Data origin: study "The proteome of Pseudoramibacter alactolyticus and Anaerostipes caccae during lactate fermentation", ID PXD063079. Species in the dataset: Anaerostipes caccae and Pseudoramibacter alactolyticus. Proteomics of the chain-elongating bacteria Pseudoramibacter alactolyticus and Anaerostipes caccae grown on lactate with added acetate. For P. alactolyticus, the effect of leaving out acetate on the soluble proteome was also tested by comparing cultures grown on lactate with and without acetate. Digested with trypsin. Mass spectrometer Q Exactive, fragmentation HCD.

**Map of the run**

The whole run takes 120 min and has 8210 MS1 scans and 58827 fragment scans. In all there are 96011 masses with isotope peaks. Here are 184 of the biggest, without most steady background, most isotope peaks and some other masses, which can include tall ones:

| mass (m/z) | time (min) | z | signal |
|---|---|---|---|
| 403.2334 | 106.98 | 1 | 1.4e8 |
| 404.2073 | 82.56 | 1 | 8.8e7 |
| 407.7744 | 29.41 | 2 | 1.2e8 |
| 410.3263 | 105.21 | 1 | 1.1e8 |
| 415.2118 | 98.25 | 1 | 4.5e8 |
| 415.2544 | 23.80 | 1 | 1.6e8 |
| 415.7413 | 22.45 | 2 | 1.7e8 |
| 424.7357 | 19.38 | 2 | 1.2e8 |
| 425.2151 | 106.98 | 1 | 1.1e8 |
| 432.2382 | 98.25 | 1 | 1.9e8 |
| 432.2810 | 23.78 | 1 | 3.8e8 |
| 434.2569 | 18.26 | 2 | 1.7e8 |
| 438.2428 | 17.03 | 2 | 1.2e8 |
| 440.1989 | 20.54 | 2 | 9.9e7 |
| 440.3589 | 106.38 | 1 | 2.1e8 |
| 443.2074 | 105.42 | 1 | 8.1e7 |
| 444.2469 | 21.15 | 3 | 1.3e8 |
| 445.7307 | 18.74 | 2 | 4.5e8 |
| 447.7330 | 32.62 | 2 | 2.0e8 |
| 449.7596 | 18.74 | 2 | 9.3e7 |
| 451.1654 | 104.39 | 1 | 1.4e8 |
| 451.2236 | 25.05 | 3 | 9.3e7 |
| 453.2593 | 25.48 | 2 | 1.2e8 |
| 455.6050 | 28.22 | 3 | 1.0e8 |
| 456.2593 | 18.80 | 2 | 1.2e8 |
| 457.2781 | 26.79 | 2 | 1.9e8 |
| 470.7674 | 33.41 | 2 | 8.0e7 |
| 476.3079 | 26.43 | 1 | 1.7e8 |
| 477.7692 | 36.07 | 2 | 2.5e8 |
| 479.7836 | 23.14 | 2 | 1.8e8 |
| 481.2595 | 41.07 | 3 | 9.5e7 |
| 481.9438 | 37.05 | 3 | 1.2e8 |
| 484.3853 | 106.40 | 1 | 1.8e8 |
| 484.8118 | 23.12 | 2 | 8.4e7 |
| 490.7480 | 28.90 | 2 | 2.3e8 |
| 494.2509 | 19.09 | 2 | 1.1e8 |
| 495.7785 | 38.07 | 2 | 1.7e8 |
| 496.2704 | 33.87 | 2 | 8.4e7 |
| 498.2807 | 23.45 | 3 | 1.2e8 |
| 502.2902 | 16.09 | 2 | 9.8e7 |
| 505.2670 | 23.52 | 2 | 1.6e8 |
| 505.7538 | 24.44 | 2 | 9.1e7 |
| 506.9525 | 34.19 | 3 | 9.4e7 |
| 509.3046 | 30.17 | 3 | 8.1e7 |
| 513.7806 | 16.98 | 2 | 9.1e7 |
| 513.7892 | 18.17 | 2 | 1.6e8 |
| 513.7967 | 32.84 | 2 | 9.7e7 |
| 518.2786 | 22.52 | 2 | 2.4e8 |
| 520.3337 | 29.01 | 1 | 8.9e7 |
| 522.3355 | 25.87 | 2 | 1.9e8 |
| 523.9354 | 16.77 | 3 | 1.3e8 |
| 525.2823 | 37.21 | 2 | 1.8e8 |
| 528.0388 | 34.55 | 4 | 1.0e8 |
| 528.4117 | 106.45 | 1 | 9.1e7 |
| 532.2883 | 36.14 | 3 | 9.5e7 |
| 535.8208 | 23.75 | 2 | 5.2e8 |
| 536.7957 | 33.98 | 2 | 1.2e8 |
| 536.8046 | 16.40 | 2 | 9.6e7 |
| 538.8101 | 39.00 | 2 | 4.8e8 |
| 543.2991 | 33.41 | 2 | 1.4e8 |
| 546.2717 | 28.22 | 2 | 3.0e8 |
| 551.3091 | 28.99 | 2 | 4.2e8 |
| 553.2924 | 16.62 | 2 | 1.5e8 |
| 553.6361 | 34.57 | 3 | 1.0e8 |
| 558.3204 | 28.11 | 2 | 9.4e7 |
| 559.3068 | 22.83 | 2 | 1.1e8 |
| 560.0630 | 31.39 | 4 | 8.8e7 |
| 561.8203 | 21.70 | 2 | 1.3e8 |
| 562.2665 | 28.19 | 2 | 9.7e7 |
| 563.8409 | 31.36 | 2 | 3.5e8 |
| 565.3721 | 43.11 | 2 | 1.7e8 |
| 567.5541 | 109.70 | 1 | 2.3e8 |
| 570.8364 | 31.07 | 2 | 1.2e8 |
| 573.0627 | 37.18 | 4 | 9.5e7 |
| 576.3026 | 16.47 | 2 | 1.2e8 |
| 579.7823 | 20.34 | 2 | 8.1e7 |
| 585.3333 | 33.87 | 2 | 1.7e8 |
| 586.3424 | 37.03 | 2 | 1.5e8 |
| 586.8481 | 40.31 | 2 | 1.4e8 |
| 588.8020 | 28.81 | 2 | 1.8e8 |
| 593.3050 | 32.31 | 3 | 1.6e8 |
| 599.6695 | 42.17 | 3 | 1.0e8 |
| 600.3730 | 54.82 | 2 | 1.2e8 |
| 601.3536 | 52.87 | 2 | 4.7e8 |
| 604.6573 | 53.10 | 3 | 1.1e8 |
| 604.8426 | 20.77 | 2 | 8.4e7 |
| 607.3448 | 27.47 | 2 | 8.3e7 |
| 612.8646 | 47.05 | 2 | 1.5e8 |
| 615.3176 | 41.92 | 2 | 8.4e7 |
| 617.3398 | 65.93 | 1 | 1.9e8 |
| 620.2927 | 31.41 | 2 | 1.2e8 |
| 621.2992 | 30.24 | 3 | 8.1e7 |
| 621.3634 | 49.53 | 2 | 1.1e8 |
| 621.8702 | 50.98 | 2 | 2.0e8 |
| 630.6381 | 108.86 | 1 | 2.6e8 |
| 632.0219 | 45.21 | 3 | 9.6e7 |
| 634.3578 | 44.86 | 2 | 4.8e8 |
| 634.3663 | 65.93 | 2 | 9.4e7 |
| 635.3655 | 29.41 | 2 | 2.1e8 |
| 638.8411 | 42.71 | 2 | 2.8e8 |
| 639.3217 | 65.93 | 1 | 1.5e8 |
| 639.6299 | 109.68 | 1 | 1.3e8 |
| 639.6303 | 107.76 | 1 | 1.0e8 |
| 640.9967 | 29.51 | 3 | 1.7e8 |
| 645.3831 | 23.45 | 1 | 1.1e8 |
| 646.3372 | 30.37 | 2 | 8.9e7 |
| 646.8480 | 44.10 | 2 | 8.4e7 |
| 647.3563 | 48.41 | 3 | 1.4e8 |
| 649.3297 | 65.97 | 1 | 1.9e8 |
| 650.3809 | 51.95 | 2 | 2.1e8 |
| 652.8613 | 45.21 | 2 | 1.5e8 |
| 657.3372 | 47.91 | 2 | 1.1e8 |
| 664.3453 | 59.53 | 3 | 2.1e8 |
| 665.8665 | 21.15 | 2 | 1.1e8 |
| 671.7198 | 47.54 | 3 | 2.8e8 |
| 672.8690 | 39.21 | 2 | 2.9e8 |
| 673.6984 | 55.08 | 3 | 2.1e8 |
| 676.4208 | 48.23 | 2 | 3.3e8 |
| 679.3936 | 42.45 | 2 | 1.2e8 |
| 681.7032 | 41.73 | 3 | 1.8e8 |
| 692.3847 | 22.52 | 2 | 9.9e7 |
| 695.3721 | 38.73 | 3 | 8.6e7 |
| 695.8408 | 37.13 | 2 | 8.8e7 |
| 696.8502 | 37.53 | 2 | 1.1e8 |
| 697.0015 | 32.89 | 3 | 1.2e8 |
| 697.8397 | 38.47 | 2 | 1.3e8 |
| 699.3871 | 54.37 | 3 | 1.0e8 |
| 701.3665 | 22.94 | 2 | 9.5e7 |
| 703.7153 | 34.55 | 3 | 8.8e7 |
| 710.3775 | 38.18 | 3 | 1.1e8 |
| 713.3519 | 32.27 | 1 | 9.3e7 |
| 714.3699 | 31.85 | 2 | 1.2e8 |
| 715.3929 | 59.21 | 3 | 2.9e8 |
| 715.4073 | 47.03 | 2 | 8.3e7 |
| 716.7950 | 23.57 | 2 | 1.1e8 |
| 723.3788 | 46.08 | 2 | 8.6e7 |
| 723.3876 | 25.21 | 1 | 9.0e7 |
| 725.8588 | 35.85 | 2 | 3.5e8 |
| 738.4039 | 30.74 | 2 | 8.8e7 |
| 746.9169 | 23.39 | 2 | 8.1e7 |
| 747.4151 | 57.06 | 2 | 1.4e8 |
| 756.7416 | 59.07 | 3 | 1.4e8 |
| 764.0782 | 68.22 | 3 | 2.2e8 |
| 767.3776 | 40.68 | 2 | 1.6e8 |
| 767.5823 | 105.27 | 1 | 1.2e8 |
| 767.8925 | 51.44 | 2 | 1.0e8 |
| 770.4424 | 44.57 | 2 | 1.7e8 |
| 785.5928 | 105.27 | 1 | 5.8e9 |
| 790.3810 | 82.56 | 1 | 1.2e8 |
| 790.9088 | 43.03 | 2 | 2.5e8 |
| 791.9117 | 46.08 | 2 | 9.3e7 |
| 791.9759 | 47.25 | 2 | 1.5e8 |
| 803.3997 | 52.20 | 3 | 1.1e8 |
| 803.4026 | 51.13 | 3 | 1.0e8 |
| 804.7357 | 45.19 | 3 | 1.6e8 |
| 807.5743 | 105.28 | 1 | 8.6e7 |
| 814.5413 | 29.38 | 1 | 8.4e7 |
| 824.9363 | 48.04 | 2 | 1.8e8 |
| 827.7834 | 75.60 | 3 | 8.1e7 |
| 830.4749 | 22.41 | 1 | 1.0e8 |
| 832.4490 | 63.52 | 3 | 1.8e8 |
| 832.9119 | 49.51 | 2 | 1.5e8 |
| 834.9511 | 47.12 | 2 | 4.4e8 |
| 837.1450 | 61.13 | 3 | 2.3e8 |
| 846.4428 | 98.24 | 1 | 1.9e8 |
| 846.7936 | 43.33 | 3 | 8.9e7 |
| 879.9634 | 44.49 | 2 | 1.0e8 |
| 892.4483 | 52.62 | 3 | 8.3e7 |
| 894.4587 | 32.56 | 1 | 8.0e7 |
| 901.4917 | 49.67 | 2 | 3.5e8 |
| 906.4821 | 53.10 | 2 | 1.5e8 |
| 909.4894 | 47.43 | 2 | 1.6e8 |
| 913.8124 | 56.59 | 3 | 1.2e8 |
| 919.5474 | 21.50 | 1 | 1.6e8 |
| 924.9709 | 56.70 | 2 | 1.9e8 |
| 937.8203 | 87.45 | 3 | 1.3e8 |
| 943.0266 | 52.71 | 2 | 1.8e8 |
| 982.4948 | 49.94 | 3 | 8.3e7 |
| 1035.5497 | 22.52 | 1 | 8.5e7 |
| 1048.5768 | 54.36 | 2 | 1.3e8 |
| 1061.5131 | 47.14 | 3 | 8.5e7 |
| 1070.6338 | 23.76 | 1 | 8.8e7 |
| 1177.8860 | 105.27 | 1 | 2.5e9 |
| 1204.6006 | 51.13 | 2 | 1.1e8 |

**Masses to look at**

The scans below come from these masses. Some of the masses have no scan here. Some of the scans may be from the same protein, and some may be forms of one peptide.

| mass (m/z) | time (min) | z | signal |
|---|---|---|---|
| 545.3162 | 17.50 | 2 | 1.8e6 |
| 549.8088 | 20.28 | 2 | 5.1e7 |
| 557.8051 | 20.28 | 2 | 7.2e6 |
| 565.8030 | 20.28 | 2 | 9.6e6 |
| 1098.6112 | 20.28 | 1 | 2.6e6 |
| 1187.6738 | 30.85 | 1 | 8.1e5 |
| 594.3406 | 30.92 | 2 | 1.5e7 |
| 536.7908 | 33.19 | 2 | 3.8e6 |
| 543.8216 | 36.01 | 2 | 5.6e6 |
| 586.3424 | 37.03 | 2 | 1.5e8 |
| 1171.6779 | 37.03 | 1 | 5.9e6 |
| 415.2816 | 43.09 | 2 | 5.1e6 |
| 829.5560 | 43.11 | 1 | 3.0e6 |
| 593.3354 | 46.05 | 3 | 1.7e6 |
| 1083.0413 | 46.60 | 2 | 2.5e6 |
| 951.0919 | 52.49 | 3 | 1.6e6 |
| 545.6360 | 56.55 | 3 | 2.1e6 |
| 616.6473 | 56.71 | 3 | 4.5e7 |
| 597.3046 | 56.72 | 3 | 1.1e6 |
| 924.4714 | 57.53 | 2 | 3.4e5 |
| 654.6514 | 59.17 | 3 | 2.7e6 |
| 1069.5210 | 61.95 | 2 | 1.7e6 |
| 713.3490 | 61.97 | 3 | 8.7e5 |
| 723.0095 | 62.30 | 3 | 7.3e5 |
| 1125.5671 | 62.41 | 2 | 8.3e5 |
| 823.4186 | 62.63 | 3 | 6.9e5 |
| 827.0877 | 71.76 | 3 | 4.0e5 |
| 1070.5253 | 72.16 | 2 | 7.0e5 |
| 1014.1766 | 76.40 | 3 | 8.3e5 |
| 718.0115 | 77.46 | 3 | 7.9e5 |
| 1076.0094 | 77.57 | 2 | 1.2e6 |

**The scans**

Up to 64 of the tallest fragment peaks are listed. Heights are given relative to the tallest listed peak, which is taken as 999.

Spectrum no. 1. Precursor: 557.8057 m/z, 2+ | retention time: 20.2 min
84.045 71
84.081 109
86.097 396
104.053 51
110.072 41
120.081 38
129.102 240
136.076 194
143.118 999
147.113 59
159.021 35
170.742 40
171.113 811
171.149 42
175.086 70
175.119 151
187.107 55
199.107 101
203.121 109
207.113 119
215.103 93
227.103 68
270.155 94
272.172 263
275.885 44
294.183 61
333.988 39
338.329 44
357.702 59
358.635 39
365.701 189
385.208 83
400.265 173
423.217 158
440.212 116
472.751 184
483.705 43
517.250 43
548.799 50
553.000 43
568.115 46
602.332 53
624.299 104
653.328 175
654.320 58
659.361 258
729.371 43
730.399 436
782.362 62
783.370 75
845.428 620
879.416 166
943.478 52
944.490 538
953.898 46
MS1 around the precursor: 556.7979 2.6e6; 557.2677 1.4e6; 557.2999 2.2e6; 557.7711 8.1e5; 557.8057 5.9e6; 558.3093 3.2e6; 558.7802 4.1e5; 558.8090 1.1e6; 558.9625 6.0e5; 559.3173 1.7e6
Identified fragments: 175.119 = y1 +R, 272.172 = y2 +P, 400.265 = y3 +K, 602.332 = y4 +W(+15.99), 659.361 = y5 +G, 730.399 = y6 +A, 365.701 = y6(2+), 845.428 = y7 +D, 423.217 = y7(2+), 944.490 = y8 +V, 472.751 = y8(2+), 171.113 = b2 +AV, 385.208 = b4 +VD, 143.118 = a2, 548.799 = precursor-H2O(2+), 187.107 = internal VD-CO, 215.103 = internal VD, 84.081 = Imm-K-NH3
Candidate peptides:
* AVVDAGW(+15.99)KPR (probable)
Source protein: Electron transfer flavoprotein FAD-binding domain protein (etfA, B0M9M9, Anaerostipes caccae)

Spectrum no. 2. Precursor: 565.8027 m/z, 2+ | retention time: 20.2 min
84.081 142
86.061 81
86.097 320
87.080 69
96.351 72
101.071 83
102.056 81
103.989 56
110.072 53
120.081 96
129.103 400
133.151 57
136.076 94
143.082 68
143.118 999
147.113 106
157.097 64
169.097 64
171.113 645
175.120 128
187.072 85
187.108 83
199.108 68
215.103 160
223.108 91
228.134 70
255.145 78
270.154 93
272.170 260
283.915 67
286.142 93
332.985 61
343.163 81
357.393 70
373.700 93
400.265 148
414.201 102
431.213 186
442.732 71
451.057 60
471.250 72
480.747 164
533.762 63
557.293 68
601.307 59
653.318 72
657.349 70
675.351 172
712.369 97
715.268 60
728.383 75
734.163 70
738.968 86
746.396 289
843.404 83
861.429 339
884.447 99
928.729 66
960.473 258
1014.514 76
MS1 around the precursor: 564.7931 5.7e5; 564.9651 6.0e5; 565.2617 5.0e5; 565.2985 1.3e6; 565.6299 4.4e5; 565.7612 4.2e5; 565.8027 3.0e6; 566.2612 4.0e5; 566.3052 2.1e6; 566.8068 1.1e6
Compared with scan 1, the neutral mass is about 15.99 Da heavier. Shared peaks include scan 1's b2, y1, y2 and y3. Moved by the same mass, divided by the ion's charge: scan 1's y5 to 675.351, y6 to 746.396, y6(2+) to 373.700, y7 to 861.429, y7(2+) to 431.213.
Identified fragments: 175.120 = y1 +R, 272.170 = y2 +P, 400.265 = y3 +K, 675.351 = y5 +GW(+31.99), 746.396 = y6 +A, 373.700 = y6(2+), 861.429 = y7 +D, 431.213 = y7(2+), 960.473 = y8 +V, 480.747 = y8(2+), 171.113 = b2 +AV, 255.145 = y2-NH3, 601.307 = y4-NH3, 843.404 = y7-H2O, 143.118 = a2, 557.293 = precursor-NH3(2+), 187.072 = internal DA, 187.108 = internal VD-CO, 215.103 = internal VD, 343.163 = internal VDAG, 84.081 = Imm-K-NH3
Candidate peptides:
* AVVDAGW(+31.99)KPR (probable)
Source protein: Electron transfer flavoprotein FAD-binding domain protein (etfA, B0M9M9, Anaerostipes caccae)

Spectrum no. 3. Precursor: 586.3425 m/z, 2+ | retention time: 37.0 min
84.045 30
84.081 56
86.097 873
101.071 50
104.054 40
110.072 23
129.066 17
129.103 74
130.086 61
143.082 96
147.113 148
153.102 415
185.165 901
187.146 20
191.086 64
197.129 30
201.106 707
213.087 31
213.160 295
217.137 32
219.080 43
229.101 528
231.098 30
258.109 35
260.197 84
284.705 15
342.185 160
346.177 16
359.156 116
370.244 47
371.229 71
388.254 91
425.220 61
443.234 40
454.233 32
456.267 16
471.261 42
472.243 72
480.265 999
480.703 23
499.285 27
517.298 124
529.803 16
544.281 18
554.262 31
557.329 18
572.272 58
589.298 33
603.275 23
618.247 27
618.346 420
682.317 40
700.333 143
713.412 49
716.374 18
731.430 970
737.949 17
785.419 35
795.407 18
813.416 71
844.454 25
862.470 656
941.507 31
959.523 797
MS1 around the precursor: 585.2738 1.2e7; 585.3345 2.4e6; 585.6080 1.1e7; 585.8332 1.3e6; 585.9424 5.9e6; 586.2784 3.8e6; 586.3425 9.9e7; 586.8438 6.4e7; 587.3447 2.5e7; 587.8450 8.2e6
Identified fragments: 147.113 = y1 +K, 260.197 = y2 +L, 388.254 = y3 +Q, 517.298 = y4 +E, 618.346 = y5 +T, 731.430 = y6 +L, 862.470 = y7 +M, 959.523 = y8 +P, 480.265 = y8(2+), 529.803 = y9(2+) +V, 213.160 = b2 +IV, 129.103 = y1-H2O, 130.086 = y1-NH3, 370.244 = y3-H2O, 371.229 = y3-NH3, 499.285 = y4-H2O, 713.412 = y6-H2O, 844.454 = y7-H2O, 941.507 = y8-H2O, 471.261 = y8-H2O(2+), 185.165 = a2, 197.129 = internal VP, 201.106 = internal PM-CO, 213.087 = internal TE-H2O, 229.101 = internal PM, 231.098 = internal TE, 258.109 = internal EQ, 342.185 = internal PML, 346.177 = internal MLT, 359.156 = internal TEQ, 443.234 = internal PMLT, 472.243 = internal LTEQ, 572.272 = internal PMLTE, 700.333 = internal PMLTEQ, 84.045 = Imm-E-H2O, 84.081 = Imm-K-NH3, 86.097 = Imm-L/I, 101.071 = Imm-Q, 104.054 = Imm-M
Candidate peptides:
* IVPMLTEQLK (secure)
Source protein: Electron transfer flavoprotein FAD-binding domain protein (etfA, B0M9M9, Anaerostipes caccae)

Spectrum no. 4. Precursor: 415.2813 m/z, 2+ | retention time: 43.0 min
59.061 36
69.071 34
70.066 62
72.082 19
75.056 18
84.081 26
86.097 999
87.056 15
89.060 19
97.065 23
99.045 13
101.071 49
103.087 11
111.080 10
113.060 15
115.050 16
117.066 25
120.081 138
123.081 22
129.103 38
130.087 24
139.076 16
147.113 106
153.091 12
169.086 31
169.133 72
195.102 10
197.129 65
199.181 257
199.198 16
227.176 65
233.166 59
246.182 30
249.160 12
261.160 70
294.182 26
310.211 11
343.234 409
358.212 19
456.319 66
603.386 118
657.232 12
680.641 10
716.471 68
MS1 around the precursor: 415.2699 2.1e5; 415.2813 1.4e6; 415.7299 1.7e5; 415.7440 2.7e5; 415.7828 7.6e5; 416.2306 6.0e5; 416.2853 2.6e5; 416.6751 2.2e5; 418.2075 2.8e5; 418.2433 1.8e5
Identified fragments: 147.113 = y1 +K, 246.182 = y2 +V, 343.234 = y3 +P, 456.319 = y4 +L, 603.386 = y5 +F, 716.471 = y6 +L, 227.176 = b2 +IL, 129.103 = y1-H2O, 130.087 = y1-NH3, 199.181 = a2, 169.133 = internal PV-CO, 197.129 = internal PV, 233.166 = internal LF-CO, 261.160 = internal LF, 310.211 = internal LPV, 358.212 = internal FLP, 70.066 = Imm-P, 72.082 = Imm-V, 84.081 = Imm-K-NH3, 86.097 = Imm-L/I, 120.081 = Imm-F
Candidate peptides:
* ILFLPVK (secure)
Source protein: CRISPR-associated RAMP protein, Cmr4 family (cmr4, B0M910, Anaerostipes caccae)

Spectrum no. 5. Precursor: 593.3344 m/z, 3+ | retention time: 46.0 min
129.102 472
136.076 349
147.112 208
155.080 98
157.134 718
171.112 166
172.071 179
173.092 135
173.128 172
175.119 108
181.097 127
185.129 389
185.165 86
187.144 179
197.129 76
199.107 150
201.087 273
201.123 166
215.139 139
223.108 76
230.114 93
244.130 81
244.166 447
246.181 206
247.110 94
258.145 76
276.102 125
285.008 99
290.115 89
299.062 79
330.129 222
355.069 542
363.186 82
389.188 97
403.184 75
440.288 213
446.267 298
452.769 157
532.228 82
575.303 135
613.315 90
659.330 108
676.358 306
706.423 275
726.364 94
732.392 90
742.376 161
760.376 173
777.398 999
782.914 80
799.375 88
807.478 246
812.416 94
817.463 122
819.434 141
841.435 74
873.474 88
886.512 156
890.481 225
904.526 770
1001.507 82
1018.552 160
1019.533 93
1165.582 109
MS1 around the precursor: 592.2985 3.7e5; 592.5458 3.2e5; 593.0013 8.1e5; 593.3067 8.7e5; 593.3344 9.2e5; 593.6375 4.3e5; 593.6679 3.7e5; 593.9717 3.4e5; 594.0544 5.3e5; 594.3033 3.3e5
Identified fragments: 175.119 = y1 +R, 446.267 = y4 +ALS, 706.423 = y6 +IF, 807.478 = y7 +T, 904.526 = y8 +P, 452.769 = y8(2+), 215.139 = b2 +TL, 760.376 = b7, 873.474 = b8 +I, 886.512 = y8-H2O, 197.129 = b2-H2O, 742.376 = b7-H2O, 187.144 = a2, 732.392 = a7
Candidate peptides:
* TLKDNTSIPTIFALSR via the M+1 peak (probable)
Source protein: Rubredoxin (ANACAC_02742, B0MGM4, Anaerostipes caccae)

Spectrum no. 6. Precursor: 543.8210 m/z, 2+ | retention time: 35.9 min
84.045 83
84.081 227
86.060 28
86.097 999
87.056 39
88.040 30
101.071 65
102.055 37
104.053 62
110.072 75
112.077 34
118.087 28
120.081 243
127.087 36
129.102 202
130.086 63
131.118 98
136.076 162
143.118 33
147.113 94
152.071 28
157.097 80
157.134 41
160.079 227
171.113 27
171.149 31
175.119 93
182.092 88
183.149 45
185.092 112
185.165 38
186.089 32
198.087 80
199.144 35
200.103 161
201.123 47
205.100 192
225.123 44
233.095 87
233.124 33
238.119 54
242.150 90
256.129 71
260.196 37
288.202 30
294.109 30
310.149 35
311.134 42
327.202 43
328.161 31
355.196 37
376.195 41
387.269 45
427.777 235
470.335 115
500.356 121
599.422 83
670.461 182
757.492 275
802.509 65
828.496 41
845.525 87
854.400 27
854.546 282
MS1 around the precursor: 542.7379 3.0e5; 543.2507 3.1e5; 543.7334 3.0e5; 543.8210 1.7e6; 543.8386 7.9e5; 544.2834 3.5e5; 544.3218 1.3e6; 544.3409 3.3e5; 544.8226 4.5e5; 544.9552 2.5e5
Identified fragments: 175.119 = y1 +R, 288.202 = y2 +I, 387.269 = y3 +V, 500.356 = y4 +L, 599.422 = y5 +V, 670.461 = y6 +A, 757.492 = y7 +S, 854.546 = y8 +P, 427.777 = y8(2+), 233.095 = b2 +MT, 205.100 = a2, 143.118 = internal AV-CO, 157.097 = internal PS-CO, 171.113 = internal AV, 185.092 = internal PS, 238.119 = internal PSA-H2O, 256.129 = internal PSA, 355.196 = internal PSAV, 86.097 = Imm-L/I, 104.053 = Imm-M
Candidate peptides:
* MTPSAVLVIR (secure)
Source protein: Sporulation protein YtfJ (ANACAC_00368, B0M9Z5, Anaerostipes caccae)

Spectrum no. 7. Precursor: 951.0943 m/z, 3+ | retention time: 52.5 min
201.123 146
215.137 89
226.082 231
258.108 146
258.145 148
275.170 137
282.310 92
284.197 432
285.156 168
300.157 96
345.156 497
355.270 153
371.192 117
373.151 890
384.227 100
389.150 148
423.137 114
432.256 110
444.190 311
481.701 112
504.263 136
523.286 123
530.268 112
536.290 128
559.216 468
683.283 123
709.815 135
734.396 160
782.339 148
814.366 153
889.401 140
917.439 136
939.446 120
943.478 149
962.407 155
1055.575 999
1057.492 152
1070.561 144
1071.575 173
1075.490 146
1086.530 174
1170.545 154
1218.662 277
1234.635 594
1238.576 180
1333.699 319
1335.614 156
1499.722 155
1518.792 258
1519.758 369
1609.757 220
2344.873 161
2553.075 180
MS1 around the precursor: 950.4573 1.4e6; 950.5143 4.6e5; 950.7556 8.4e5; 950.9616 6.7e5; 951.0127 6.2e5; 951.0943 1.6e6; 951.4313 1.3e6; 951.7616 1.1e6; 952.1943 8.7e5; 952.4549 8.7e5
Identified fragments: no assignments
Candidate peptides: no peptide assigned

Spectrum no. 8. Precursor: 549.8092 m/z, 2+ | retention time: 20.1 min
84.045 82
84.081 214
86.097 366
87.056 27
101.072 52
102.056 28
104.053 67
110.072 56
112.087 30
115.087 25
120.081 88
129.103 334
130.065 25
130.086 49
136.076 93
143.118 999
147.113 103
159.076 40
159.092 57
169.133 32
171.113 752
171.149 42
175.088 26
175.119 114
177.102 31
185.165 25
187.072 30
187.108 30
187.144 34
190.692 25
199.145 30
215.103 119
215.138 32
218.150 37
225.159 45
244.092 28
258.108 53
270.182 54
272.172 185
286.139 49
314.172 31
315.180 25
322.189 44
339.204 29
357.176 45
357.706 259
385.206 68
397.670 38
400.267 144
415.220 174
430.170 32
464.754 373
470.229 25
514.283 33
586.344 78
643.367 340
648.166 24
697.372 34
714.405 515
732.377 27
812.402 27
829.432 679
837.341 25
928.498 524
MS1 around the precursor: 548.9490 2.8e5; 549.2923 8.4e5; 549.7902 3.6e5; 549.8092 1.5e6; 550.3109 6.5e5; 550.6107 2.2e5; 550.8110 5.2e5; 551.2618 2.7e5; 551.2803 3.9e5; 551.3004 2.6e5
Against scan 1, the neutral mass is about 15.99 Da lighter. Recurring here: scan 1's b2, b4, y1, y2 and y3. Moved by the same mass, divided by the ion's charge: scan 1's y4 to 586.344, y5 to 643.367, y6 to 714.405, y6(2+) to 357.706, y7 to 829.432.
Identified fragments: 175.119 = y1 +R, 272.172 = y2 +P, 400.267 = y3 +K, 586.344 = y4 +W, 643.367 = y5 +G, 322.189 = y5(2+), 714.405 = y6 +A, 357.706 = y6(2+), 829.432 = y7 +D, 415.220 = y7(2+), 928.498 = y8 +V, 464.754 = y8(2+), 514.283 = y9(2+) +V, 171.113 = b2 +AV, 270.182 = b3 +V, 385.206 = b4 +D, 697.372 = y6-NH3, 812.402 = y7-NH3, 143.118 = a2, 159.076 = internal DA-CO, 171.149 = internal VV-CO, 187.072 = internal DA, 187.108 = internal VD-CO, 199.145 = internal VV, 215.103 = internal VD, 244.092 = internal DAG, 286.139 = internal VDA, 314.172 = internal VVD, 315.180 = internal WK, 430.170 = internal DAGW, 84.081 = Imm-K-NH3, 112.087 = Imm-R-NH3, 159.092 = Imm-W
Candidate peptides:
* AVVDAGWKPR (secure)
Source protein: Electron transfer flavoprotein FAD-binding domain protein (etfA, B0M9M9, Anaerostipes caccae)

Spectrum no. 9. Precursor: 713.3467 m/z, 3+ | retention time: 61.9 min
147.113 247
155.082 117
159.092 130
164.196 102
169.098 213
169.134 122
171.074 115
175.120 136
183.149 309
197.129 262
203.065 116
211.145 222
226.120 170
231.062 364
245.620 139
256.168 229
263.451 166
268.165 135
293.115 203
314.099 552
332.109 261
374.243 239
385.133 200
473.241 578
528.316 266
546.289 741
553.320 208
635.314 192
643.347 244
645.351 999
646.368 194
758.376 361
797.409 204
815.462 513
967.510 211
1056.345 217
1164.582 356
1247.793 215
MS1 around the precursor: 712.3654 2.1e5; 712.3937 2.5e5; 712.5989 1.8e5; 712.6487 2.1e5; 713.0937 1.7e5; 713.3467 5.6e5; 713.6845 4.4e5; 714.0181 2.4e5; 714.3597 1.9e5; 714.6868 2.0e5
Identified fragments: 147.113 = y1 +K, 374.243 = y3 +LN, 546.289 = y5 +GD, 645.351 = y6 +V, 815.462 = y8 +GI, 1164.582 = y11 +ADY, 231.062 = b2 +DD, 332.109 = b3 +T, 314.099 = b3-H2O, 385.133 = b4-H2O, 203.065 = a2, 169.098 = internal AP, 183.149 = internal PI-CO, 211.145 = internal PI, 473.241 = internal PIFD, 643.347 = internal PIFDVA
Candidate peptides:
* DDTAPIFDVADYGIVGDLNK (probable)
Source protein: Electron transfer flavoprotein FAD-binding domain protein (etfA, B0M9M9, Anaerostipes caccae)

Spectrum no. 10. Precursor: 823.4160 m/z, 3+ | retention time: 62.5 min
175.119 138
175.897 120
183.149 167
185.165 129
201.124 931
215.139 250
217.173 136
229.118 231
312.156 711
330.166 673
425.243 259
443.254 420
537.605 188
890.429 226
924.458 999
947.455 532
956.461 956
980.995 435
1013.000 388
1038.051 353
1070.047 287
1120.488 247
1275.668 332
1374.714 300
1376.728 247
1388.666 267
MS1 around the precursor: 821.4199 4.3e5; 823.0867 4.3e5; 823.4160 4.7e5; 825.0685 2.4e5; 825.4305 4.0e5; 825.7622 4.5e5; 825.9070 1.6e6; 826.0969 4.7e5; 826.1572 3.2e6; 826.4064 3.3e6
Identified fragments: 175.119 = y1 +R, 956.461 = y18(2+), 1013.000 = y19(2+) +L, 330.166 = b3 +DTI, 443.254 = b4 +I, 924.458 = y18-CH4SO(2+), 947.455 = y18-H2O(2+), 980.995 = y19-CH4SO(2+), 312.156 = b3-H2O, 425.243 = b4-H2O, 215.139 = internal TI
Candidate peptides:
* DTIILPLVDVSFGM(+15.99)GAGDFRGDR via the M+1 peak (uncertain)
* DTIILP(+15.99)LVDVSFGMGAGDFRGDR via the M+1 peak (outside chance)
Source protein: Sporulation protein YtfJ (ANACAC_00368, B0M9Z5, Anaerostipes caccae), if the peptide is right

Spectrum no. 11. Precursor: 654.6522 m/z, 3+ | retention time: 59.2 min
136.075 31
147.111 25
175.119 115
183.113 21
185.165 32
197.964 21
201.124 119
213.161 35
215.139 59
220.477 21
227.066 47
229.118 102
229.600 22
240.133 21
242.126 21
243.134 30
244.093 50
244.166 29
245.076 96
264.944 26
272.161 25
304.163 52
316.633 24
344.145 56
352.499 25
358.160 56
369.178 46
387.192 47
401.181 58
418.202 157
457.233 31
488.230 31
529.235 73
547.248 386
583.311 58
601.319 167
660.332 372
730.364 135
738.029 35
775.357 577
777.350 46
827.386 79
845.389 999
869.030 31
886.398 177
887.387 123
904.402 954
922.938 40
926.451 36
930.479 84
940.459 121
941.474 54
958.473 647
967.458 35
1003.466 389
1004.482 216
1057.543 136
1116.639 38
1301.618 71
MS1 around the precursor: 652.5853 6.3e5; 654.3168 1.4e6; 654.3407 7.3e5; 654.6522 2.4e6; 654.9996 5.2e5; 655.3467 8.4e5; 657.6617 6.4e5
Identified fragments: 175.119 = y1 +R, 304.163 = y2 +E, 418.202 = y3 +N, 547.248 = y4 +E, 660.332 = y5 +L, 775.357 = y6 +D, 904.402 = y7 +E, 1003.466 = y8 +V, 387.192 = b3 +KEE, 488.230 = b4 +T, 601.319 = b5 +L, 730.364 = b6 +E, 845.389 = b7 +D, 958.473 = b8 +I, 1057.543 = b9 +V, 1301.618 = b11 +ED, 401.181 = y3-NH3, 529.235 = y4-H2O, 886.398 = y7-H2O, 887.387 = y7-NH3, 240.133 = b2-H2O, 369.178 = b3-H2O, 583.311 = b5-H2O, 827.386 = b7-H2O, 940.459 = b8-H2O, 930.479 = a8, 185.165 = internal IV-CO, 201.124 = internal DI-CO, 213.161 = internal IV, 215.139 = internal TL, 227.066 = internal ED-H2O, 229.118 = internal DI, 243.134 = internal LE, 244.093 = internal EN, 245.076 = internal ED, 344.145 = internal VED, 358.160 = internal LED, 457.233 = internal EDIV
Candidate peptides:
* KEETLEDIVEDLENER via the M+1 peak (secure)
Source protein: Sporulation protein YtfJ (ANACAC_00368, B0M9Z5, Anaerostipes caccae)

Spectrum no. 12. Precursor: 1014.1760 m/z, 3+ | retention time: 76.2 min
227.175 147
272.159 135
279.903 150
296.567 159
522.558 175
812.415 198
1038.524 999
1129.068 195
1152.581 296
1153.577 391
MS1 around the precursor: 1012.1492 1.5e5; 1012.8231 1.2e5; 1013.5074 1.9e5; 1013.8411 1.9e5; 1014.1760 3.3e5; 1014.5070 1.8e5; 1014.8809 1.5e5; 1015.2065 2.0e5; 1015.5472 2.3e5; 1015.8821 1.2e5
Identified fragments: 812.415 = y6, 1038.524 = y8 +PE, 1152.581 = y9 +N, 227.175 = b2 +LI, 272.159 = internal GTL, 1153.577 = y9 iso1
Candidate peptides:
* LIATDIDGTLVEEAAM(+15.99)NLNPEYFDVIR via the M+2 peak (uncertain)
Source protein: Sugar-phosphatase (ANACAC_00562, B0MAI7, Anaerostipes caccae), if the peptide is right

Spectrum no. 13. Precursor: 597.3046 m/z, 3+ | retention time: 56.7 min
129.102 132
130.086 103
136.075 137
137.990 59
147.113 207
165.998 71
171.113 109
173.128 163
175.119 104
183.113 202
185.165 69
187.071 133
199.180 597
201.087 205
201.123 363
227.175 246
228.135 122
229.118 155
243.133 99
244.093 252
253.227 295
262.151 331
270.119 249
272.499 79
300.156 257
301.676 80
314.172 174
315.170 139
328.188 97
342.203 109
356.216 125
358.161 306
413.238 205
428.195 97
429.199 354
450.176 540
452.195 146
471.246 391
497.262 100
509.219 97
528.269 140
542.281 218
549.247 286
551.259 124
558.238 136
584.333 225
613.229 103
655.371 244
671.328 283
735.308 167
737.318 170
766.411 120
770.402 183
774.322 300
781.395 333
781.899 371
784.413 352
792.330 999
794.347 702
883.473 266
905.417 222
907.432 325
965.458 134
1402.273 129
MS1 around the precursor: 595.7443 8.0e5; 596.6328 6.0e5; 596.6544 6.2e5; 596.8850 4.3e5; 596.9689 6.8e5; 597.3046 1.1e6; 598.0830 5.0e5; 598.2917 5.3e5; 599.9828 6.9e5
Identified fragments: 175.119 = y1 +R, 262.151 = y2 +S, 452.195 = y4 +SC, 551.259 = y5 +V, 737.318 = y7 +GE, 794.347 = y8 +G, 907.432 = y9 +L, 227.175 = b2 +IL, 356.216 = b3 +E, 471.246 = b4 +D, 584.333 = b5 +L, 655.371 = b6 +A, 784.413 = b7 +E, 883.473 = b8 +V, 766.411 = b7-H2O, 199.180 = a2, 228.135 = internal LGG, 244.093 = internal GGE, 300.156 = internal DLA, 314.172 = internal LAE, 342.203 = internal EVL, 358.161 = internal LED, 413.238 = internal LAEV, 429.199 = internal EDLA
Candidate peptides:
* ILEDLAEVLGGEVSCSR (secure)
Source protein: Electron transfer flavoprotein FAD-binding domain protein (etfA, B0M9M9, Anaerostipes caccae)

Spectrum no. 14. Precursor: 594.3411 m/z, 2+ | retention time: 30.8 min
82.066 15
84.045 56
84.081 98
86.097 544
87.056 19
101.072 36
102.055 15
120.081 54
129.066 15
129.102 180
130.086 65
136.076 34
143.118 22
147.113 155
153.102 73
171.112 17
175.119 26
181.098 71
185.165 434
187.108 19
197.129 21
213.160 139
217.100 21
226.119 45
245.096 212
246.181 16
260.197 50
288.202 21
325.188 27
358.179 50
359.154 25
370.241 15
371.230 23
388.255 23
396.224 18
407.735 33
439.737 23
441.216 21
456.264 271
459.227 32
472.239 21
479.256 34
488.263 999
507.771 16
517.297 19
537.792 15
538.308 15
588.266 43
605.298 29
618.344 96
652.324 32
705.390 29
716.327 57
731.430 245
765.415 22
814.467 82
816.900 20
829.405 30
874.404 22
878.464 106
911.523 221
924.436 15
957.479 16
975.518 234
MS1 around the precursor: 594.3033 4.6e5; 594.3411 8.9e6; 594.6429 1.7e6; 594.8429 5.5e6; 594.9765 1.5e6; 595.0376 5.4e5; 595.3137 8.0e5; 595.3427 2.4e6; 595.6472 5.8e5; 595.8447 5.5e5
Against scan 3, this peptide measures about 16.00 Da heavier. Shared peaks include scan 3's b2, y1, y2, y3, y4, y5 and y6. Moved by the same mass, divided by the ion's charge: scan 3's y7 to 878.464, y8 to 975.518, y8(2+) to 488.263, y9(2+) to 537.792.
Identified fragments: 147.113 = y1 +K, 260.197 = y2 +L, 388.255 = y3 +Q, 517.297 = y4 +E, 618.344 = y5 +T, 731.430 = y6 +L, 878.464 = y7 +M(+15.99), 439.737 = y7(2+), 975.518 = y8 +P, 488.263 = y8(2+), 537.792 = y9(2+) +V, 213.160 = b2 +IV, 129.102 = y1-H2O, 130.086 = y1-NH3, 370.241 = y3-H2O, 371.230 = y3-NH3, 814.467 = y7-CH4SO, 407.735 = y7-CH4SO(2+), 911.523 = y8-CH4SO, 456.264 = y8-CH4SO(2+), 479.256 = y8-H2O(2+), 185.165 = a2, 197.129 = internal VP, 217.100 = internal PM(+15.99)-CO, 245.096 = internal PM(+15.99), 358.179 = internal PM(+15.99)L, 359.154 = internal TEQ, 459.227 = internal PM(+15.99)LT, 472.239 = internal LTEQ, 588.266 = internal PM(+15.99)LTE, 716.327 = internal PM(+15.99)LTEQ, 84.045 = Imm-E-H2O, 84.081 = Imm-K-NH3, 86.097 = Imm-L/I, 101.072 = Imm-Q, 102.055 = Imm-E
Candidate peptides:
* IVPM(+15.99)LTEQLK (secure)
Source protein: Electron transfer flavoprotein FAD-binding domain protein (etfA, B0M9M9, Anaerostipes caccae)

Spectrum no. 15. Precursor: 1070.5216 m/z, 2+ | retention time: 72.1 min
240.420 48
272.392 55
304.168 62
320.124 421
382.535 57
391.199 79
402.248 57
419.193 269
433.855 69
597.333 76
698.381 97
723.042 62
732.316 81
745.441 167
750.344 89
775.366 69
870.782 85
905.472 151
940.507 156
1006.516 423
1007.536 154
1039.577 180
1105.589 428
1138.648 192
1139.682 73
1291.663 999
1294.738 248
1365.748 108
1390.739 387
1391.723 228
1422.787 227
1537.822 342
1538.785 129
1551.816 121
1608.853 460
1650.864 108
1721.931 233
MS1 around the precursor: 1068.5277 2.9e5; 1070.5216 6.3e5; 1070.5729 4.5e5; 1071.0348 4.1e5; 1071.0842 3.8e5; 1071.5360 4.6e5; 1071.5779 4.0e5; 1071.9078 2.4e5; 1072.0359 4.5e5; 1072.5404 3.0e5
Identified fragments: 402.248 = y3 +LNR, 745.441 = y6 +PFV, 905.472 = y7 +C(+57.02), 1006.516 = y8 +T, 1105.589 = y9 +V, 1291.663 = y10 +W, 1390.739 = y11 +V, 1537.822 = y12 +F, 750.344 = b7, 732.316 = b7-H2O
Candidate peptides:
* SSGEELFVWVTC(+57.02)PFVLNR (probable)
Source protein: CRISPR-associated RAMP protein, Cmr4 family (cmr4, B0M910, Anaerostipes caccae)

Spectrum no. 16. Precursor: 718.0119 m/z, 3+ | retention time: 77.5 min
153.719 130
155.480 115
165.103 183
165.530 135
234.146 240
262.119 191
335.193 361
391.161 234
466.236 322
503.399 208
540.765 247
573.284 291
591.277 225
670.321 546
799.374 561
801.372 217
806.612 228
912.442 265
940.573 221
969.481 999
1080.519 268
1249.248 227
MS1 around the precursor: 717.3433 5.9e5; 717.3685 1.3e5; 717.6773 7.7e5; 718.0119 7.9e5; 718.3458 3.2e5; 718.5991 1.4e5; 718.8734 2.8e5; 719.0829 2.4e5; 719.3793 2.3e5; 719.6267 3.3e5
Identified fragments: 234.146 = y2 +SK, 335.193 = y3 +T, 466.236 = y4 +M, 670.321 = y6 +GF, 799.374 = y7 +E, 912.442 = y8 +I, 969.481 = y9 +G, 262.119 = b2 +FN, 391.161 = b3 +E, 591.277 = b5 +TV, 1080.519 = y10-NH3, 540.765 = y10-NH3(2+)
Candidate peptides:
* FNETVDSLFQGIEGFMTSK via the M+2 peak (secure)
Source protein: Sporulation protein YtfJ (ANACAC_00368, B0M9Z5, Anaerostipes caccae)

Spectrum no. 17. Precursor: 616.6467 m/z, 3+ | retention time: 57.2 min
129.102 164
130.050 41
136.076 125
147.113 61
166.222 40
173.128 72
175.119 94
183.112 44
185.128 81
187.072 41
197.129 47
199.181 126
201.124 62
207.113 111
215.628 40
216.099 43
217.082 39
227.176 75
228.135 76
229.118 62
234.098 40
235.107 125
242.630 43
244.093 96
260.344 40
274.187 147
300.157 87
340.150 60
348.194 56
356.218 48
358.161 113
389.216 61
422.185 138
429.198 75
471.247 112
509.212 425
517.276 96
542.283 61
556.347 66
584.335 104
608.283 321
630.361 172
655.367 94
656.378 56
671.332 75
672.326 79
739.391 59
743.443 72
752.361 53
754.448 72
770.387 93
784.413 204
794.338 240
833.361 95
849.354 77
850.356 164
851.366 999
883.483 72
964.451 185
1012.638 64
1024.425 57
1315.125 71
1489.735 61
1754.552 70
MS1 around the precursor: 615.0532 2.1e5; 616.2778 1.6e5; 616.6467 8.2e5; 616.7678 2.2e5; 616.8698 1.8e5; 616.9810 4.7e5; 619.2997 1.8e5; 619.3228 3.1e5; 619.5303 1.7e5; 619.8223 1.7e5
Identified fragments: 175.119 = y1 +R, 422.185 = y3 +C(+57.02)S, 509.212 = y4 +S, 608.283 = y5 +V, 794.338 = y7 +GE, 851.366 = y8 +G, 964.451 = y9 +L, 227.176 = b2 +IL, 356.218 = b3 +E, 471.247 = b4 +D, 584.335 = b5 +L, 655.367 = b6 +A, 784.413 = b7 +E, 883.483 = b8 +V, 833.361 = y8-H2O, 199.181 = a2, 185.128 = internal LA, 187.072 = internal GE, 201.124 = internal DL-CO, 228.135 = internal LGG, 229.118 = internal DL, 244.093 = internal GGE, 300.157 = internal DLA, 340.150 = internal LED-H2O, 358.161 = internal LED, 429.198 = internal EDLA
Candidate peptides:
* ILEDLAEVLGGEVSC(+57.02)SR via the M+1 peak (secure)
Source protein: Electron transfer flavoprotein FAD-binding domain protein (etfA, B0M9M9, Anaerostipes caccae)

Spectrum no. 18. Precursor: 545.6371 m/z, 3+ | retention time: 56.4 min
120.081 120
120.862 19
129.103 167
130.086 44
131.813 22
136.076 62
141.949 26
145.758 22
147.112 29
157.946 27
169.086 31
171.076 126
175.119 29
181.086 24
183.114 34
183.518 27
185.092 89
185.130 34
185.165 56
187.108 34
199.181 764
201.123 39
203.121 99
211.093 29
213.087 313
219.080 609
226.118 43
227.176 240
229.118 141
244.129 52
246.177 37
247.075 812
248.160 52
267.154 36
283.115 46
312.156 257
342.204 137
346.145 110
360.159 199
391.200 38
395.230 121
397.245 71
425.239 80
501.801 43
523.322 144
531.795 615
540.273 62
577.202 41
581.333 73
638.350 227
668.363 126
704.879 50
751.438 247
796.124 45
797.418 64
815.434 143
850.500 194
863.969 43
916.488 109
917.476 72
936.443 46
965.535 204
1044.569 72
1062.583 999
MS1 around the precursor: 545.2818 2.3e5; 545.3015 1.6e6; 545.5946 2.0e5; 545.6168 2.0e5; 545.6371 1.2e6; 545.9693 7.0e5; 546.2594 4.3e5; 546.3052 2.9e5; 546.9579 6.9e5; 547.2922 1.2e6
Identified fragments: 147.112 = y1 +K, 248.160 = y2 +T, 395.230 = y3 +F, 523.322 = y4 +K, 638.350 = y5 +D, 751.438 = y6 +I, 850.500 = y7 +V, 965.535 = y8 +D, 1062.583 = y9 +P, 531.795 = y9(2+), 581.333 = y10(2+) +V, 227.176 = b2 +LL, 342.204 = b3 +D, 129.103 = y1-H2O, 130.086 = y1-NH3, 1044.569 = y9-H2O, 199.181 = a2, 185.092 = internal PD-CO, 201.123 = internal LD-CO, 213.087 = internal PD, 219.080 = internal DM-CO, 229.118 = internal LD, 244.129 = internal DK, 247.075 = internal DM, 312.156 = internal VPD, 346.145 = internal DMV, 360.159 = internal LDM, 391.200 = internal DKF, 425.239 = internal PDVI, 668.363 = internal PDVIDK, 120.081 = Imm-F
Candidate peptides:
* LLDMVPDVIDKFTK via the M+1 peak (secure)
Source protein: Sporulation protein YtfJ (ANACAC_00368, B0M9Z5, Anaerostipes caccae)

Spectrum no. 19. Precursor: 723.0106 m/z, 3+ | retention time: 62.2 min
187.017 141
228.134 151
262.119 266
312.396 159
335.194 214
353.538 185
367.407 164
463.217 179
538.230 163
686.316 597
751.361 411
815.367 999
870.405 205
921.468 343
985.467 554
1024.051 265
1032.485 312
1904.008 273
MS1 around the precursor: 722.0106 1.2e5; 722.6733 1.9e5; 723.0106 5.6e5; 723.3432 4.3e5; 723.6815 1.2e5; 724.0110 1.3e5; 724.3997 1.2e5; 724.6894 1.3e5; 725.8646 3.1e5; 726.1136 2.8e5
Identified fragments: 335.194 = y3 +TSK, 686.316 = y6 +GFM(+15.99), 815.367 = y7 +E, 985.467 = y9 +GI, 262.119 = b2 +FN, 751.361 = y7-CH4SO, 921.468 = y9-CH4SO, 463.217 = internal DSLF
Candidate peptides:
* FNETVDSLFQGIEGFM(+15.99)TSK via the M+1 peak (probable)
Source protein: Sporulation protein YtfJ (ANACAC_00368, B0M9Z5, Anaerostipes caccae)

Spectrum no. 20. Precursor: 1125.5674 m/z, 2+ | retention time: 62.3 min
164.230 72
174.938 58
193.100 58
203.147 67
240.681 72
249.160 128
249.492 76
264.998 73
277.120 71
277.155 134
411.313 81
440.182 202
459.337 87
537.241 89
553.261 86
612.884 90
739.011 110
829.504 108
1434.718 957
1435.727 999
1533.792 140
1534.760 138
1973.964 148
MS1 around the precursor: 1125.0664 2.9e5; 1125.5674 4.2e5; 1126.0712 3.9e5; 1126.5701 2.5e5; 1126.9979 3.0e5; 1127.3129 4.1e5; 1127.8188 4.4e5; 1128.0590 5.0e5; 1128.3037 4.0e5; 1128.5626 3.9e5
Identified fragments: 1434.718 = y12, 1533.792 = y13 +V, 277.155 = b2 +YI, 553.261 = b4 +FE, 249.160 = a2, 440.182 = internal FEY, 1435.727 = y12 iso1
Candidate peptides:
* YIFEYVPNLYSVTEENLR via the M+1 peak (uncertain)
Source protein: Rubredoxin (ANACAC_02742, B0MGM4, Anaerostipes caccae), if the peptide is right

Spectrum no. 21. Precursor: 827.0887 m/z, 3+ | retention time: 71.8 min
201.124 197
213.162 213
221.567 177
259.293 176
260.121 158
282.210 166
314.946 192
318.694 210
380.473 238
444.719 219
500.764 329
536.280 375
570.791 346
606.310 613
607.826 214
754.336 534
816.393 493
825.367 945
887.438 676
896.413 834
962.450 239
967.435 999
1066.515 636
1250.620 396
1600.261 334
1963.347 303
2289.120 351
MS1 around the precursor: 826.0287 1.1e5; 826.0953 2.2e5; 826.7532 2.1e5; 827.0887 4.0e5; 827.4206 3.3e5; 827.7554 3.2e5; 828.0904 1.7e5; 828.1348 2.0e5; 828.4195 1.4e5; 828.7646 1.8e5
Identified fragments: 754.336 = y5, 825.367 = y6 +A, 896.413 = y7 +A, 967.435 = y8 +A, 1066.515 = y9 +V, 1250.620 = y11 +AL, 816.393 = b9, 887.438 = b10 +A, 213.162 = internal LV
Candidate peptides:
* ALAM(+15.99)GADAVAIASAALVAAAC(+57.02)QQYR (probable)
Source protein: Rubredoxin (ANACAC_02742, B0MGM4, Anaerostipes caccae)

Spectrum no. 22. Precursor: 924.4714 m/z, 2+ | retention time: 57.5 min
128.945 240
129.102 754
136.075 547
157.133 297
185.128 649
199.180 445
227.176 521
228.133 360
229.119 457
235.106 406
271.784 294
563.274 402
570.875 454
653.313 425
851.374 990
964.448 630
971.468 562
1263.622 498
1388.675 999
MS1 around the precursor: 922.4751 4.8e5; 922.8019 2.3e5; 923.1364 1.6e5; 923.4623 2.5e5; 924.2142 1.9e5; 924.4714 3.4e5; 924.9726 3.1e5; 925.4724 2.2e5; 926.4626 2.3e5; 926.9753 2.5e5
Identified fragments: 851.374 = y8, 964.448 = y9 +L, 1263.622 = y12 +AEV, 227.176 = b2 +IL, 199.180 = a2, 228.133 = internal LGG
Candidate peptides:
* ILEDLAEVLGGEVSC(+57.02)SR via the M+1 peak (favoured)
Source protein: Electron transfer flavoprotein FAD-binding domain protein (etfA, B0M9M9, Anaerostipes caccae), if the peptide is right

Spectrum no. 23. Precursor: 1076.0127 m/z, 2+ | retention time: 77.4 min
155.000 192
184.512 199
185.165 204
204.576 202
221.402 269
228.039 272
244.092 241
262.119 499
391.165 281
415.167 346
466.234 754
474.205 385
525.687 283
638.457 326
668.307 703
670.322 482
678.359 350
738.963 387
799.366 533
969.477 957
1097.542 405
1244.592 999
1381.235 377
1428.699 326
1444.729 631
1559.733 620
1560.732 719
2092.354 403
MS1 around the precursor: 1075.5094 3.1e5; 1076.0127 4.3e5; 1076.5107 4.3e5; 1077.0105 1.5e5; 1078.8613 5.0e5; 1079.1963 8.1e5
Identified fragments: 466.234 = y4, 670.322 = y6 +GF, 799.366 = y7 +E, 969.477 = y9 +GI, 1097.542 = y10 +Q, 1244.592 = y11 +F, 1444.729 = y13 +SL, 1559.733 = y14 +D, 262.119 = b2 +FN, 391.165 = b3 +E, 474.205 = b4-H2O, 244.092 = internal NE, 1560.732 = y14 iso1
Candidate peptides:
* FNETVDSLFQGIEGFMTSK via the M+1 peak (secure)
Source protein: Sporulation protein YtfJ (ANACAC_00368, B0M9Z5, Anaerostipes caccae)

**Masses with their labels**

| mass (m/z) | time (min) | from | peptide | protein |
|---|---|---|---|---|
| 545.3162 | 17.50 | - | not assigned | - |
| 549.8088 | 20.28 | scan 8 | AVVDAGWKPR | etfA |
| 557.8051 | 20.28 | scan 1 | AVVDAGW(+15.99)KPR | etfA |
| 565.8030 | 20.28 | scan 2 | AVVDAGW(+31.99)KPR | etfA |
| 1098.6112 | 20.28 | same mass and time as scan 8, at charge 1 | AVVDAGWKPR | etfA |
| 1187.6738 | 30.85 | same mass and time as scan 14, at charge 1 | IVPM(+15.99)LTEQLK | etfA |
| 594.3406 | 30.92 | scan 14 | IVPM(+15.99)LTEQLK | etfA |
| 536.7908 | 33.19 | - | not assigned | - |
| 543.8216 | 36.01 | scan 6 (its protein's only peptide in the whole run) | MTPSAVLVIR | Sporulation protein YtfJ (B0M9Z5) (rests on one peptide) |
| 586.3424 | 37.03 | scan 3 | IVPMLTEQLK | etfA |
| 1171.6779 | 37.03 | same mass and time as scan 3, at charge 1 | IVPMLTEQLK | etfA |
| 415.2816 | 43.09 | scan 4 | ILFLPVK | cmr4 |
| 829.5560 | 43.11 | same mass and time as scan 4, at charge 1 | ILFLPVK | cmr4 |
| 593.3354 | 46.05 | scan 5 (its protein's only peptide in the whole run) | TLKDNTSIPTIFALSR via the M+1 peak | Rubredoxin (B0MGM4) (rests on one peptide) |
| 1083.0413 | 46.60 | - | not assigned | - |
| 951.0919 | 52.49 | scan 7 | not assigned | - |
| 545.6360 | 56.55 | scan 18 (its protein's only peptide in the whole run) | LLDMVPDVIDKFTK via the M+1 peak | Sporulation protein YtfJ (B0M9Z5) (rests on one peptide) |
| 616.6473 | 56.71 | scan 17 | ILEDLAEVLGGEVSC(+57.02)SR via the M+1 peak | etfA |
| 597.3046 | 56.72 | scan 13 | ILEDLAEVLGGEVSCSR | etfA |
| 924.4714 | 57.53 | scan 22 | ILEDLAEVLGGEVSC(+57.02)SR via the M+1 peak (uncertain) | etfA, if the peptide is right |
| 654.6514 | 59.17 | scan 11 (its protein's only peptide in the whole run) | KEETLEDIVEDLENER via the M+1 peak | Sporulation protein YtfJ (B0M9Z5) (rests on one peptide) |
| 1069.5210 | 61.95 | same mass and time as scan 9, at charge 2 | DDTAPIFDVADYGIVGDLNK | etfA |
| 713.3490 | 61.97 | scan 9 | DDTAPIFDVADYGIVGDLNK | etfA |
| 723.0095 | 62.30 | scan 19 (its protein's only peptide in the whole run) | FNETVDSLFQGIEGFM(+15.99)TSK via the M+1 peak | Sporulation protein YtfJ (B0M9Z5) (rests on one peptide) |
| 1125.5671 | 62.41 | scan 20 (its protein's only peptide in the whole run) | YIFEYVPNLYSVTEENLR via the M+1 peak (uncertain) | Rubredoxin (B0MGM4), if the peptide is right (rests on one peptide) |
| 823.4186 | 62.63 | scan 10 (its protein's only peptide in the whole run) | DTIILPLVDVSFGM(+15.99)GAGDFRGDR via the M+1 peak (uncertain) | Sporulation protein YtfJ (B0M9Z5), if the peptide is right (rests on one peptide) |
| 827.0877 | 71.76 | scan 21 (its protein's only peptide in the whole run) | ALAM(+15.99)GADAVAIASAALVAAAC(+57.02)QQYR | Rubredoxin (B0MGM4) (rests on one peptide) |
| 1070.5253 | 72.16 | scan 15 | SSGEELFVWVTC(+57.02)PFVLNR | cmr4 |
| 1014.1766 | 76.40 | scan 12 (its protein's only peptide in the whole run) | LIATDIDGTLVEEAAM(+15.99)NLNPEYFDVIR via the M+2 peak (uncertain) | Sugar-phosphatase (B0MAI7), if the peptide is right (rests on one peptide) |
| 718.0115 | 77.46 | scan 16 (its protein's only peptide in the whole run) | FNETVDSLFQGIEGFMTSK via the M+2 peak | Sporulation protein YtfJ (B0M9Z5) (rests on one peptide) |
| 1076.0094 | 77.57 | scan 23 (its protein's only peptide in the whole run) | FNETVDSLFQGIEGFMTSK via the M+1 peak | Sporulation protein YtfJ (B0M9Z5) (rests on one peptide) |

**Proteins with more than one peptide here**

- Scans 1, 2, 3, 8, 9, 13, 14 and 17: 4 peptides of Electron transfer flavoprotein FAD-binding domain protein (etfA, B0M9M9, Anaerostipes caccae). These scans cover residues 243-269 and 312-341 of its 345 residues. Scan 22 may belong here too.
- Scans 4 and 15: 2 peptides of CRISPR-associated RAMP protein, Cmr4 family (cmr4, B0M910, Anaerostipes caccae). These scans cover residues 67-91 of its 285 residues.
- Scans 5 and 21: 2 peptides of Rubredoxin (ANACAC_02742, B0MGM4, Anaerostipes caccae). These scans cover residues 318-333 and 362-386 of its 464 residues. Scan 20 may belong here too.
- Scans 6, 11, 16, 18, 19 and 23: 4 peptides of Sporulation protein YtfJ (ANACAC_00368, B0M9Z5, Anaerostipes caccae). These scans cover residues 6-24, 69-78 and 96-125 of its 125 residues. Scan 10 may belong here too.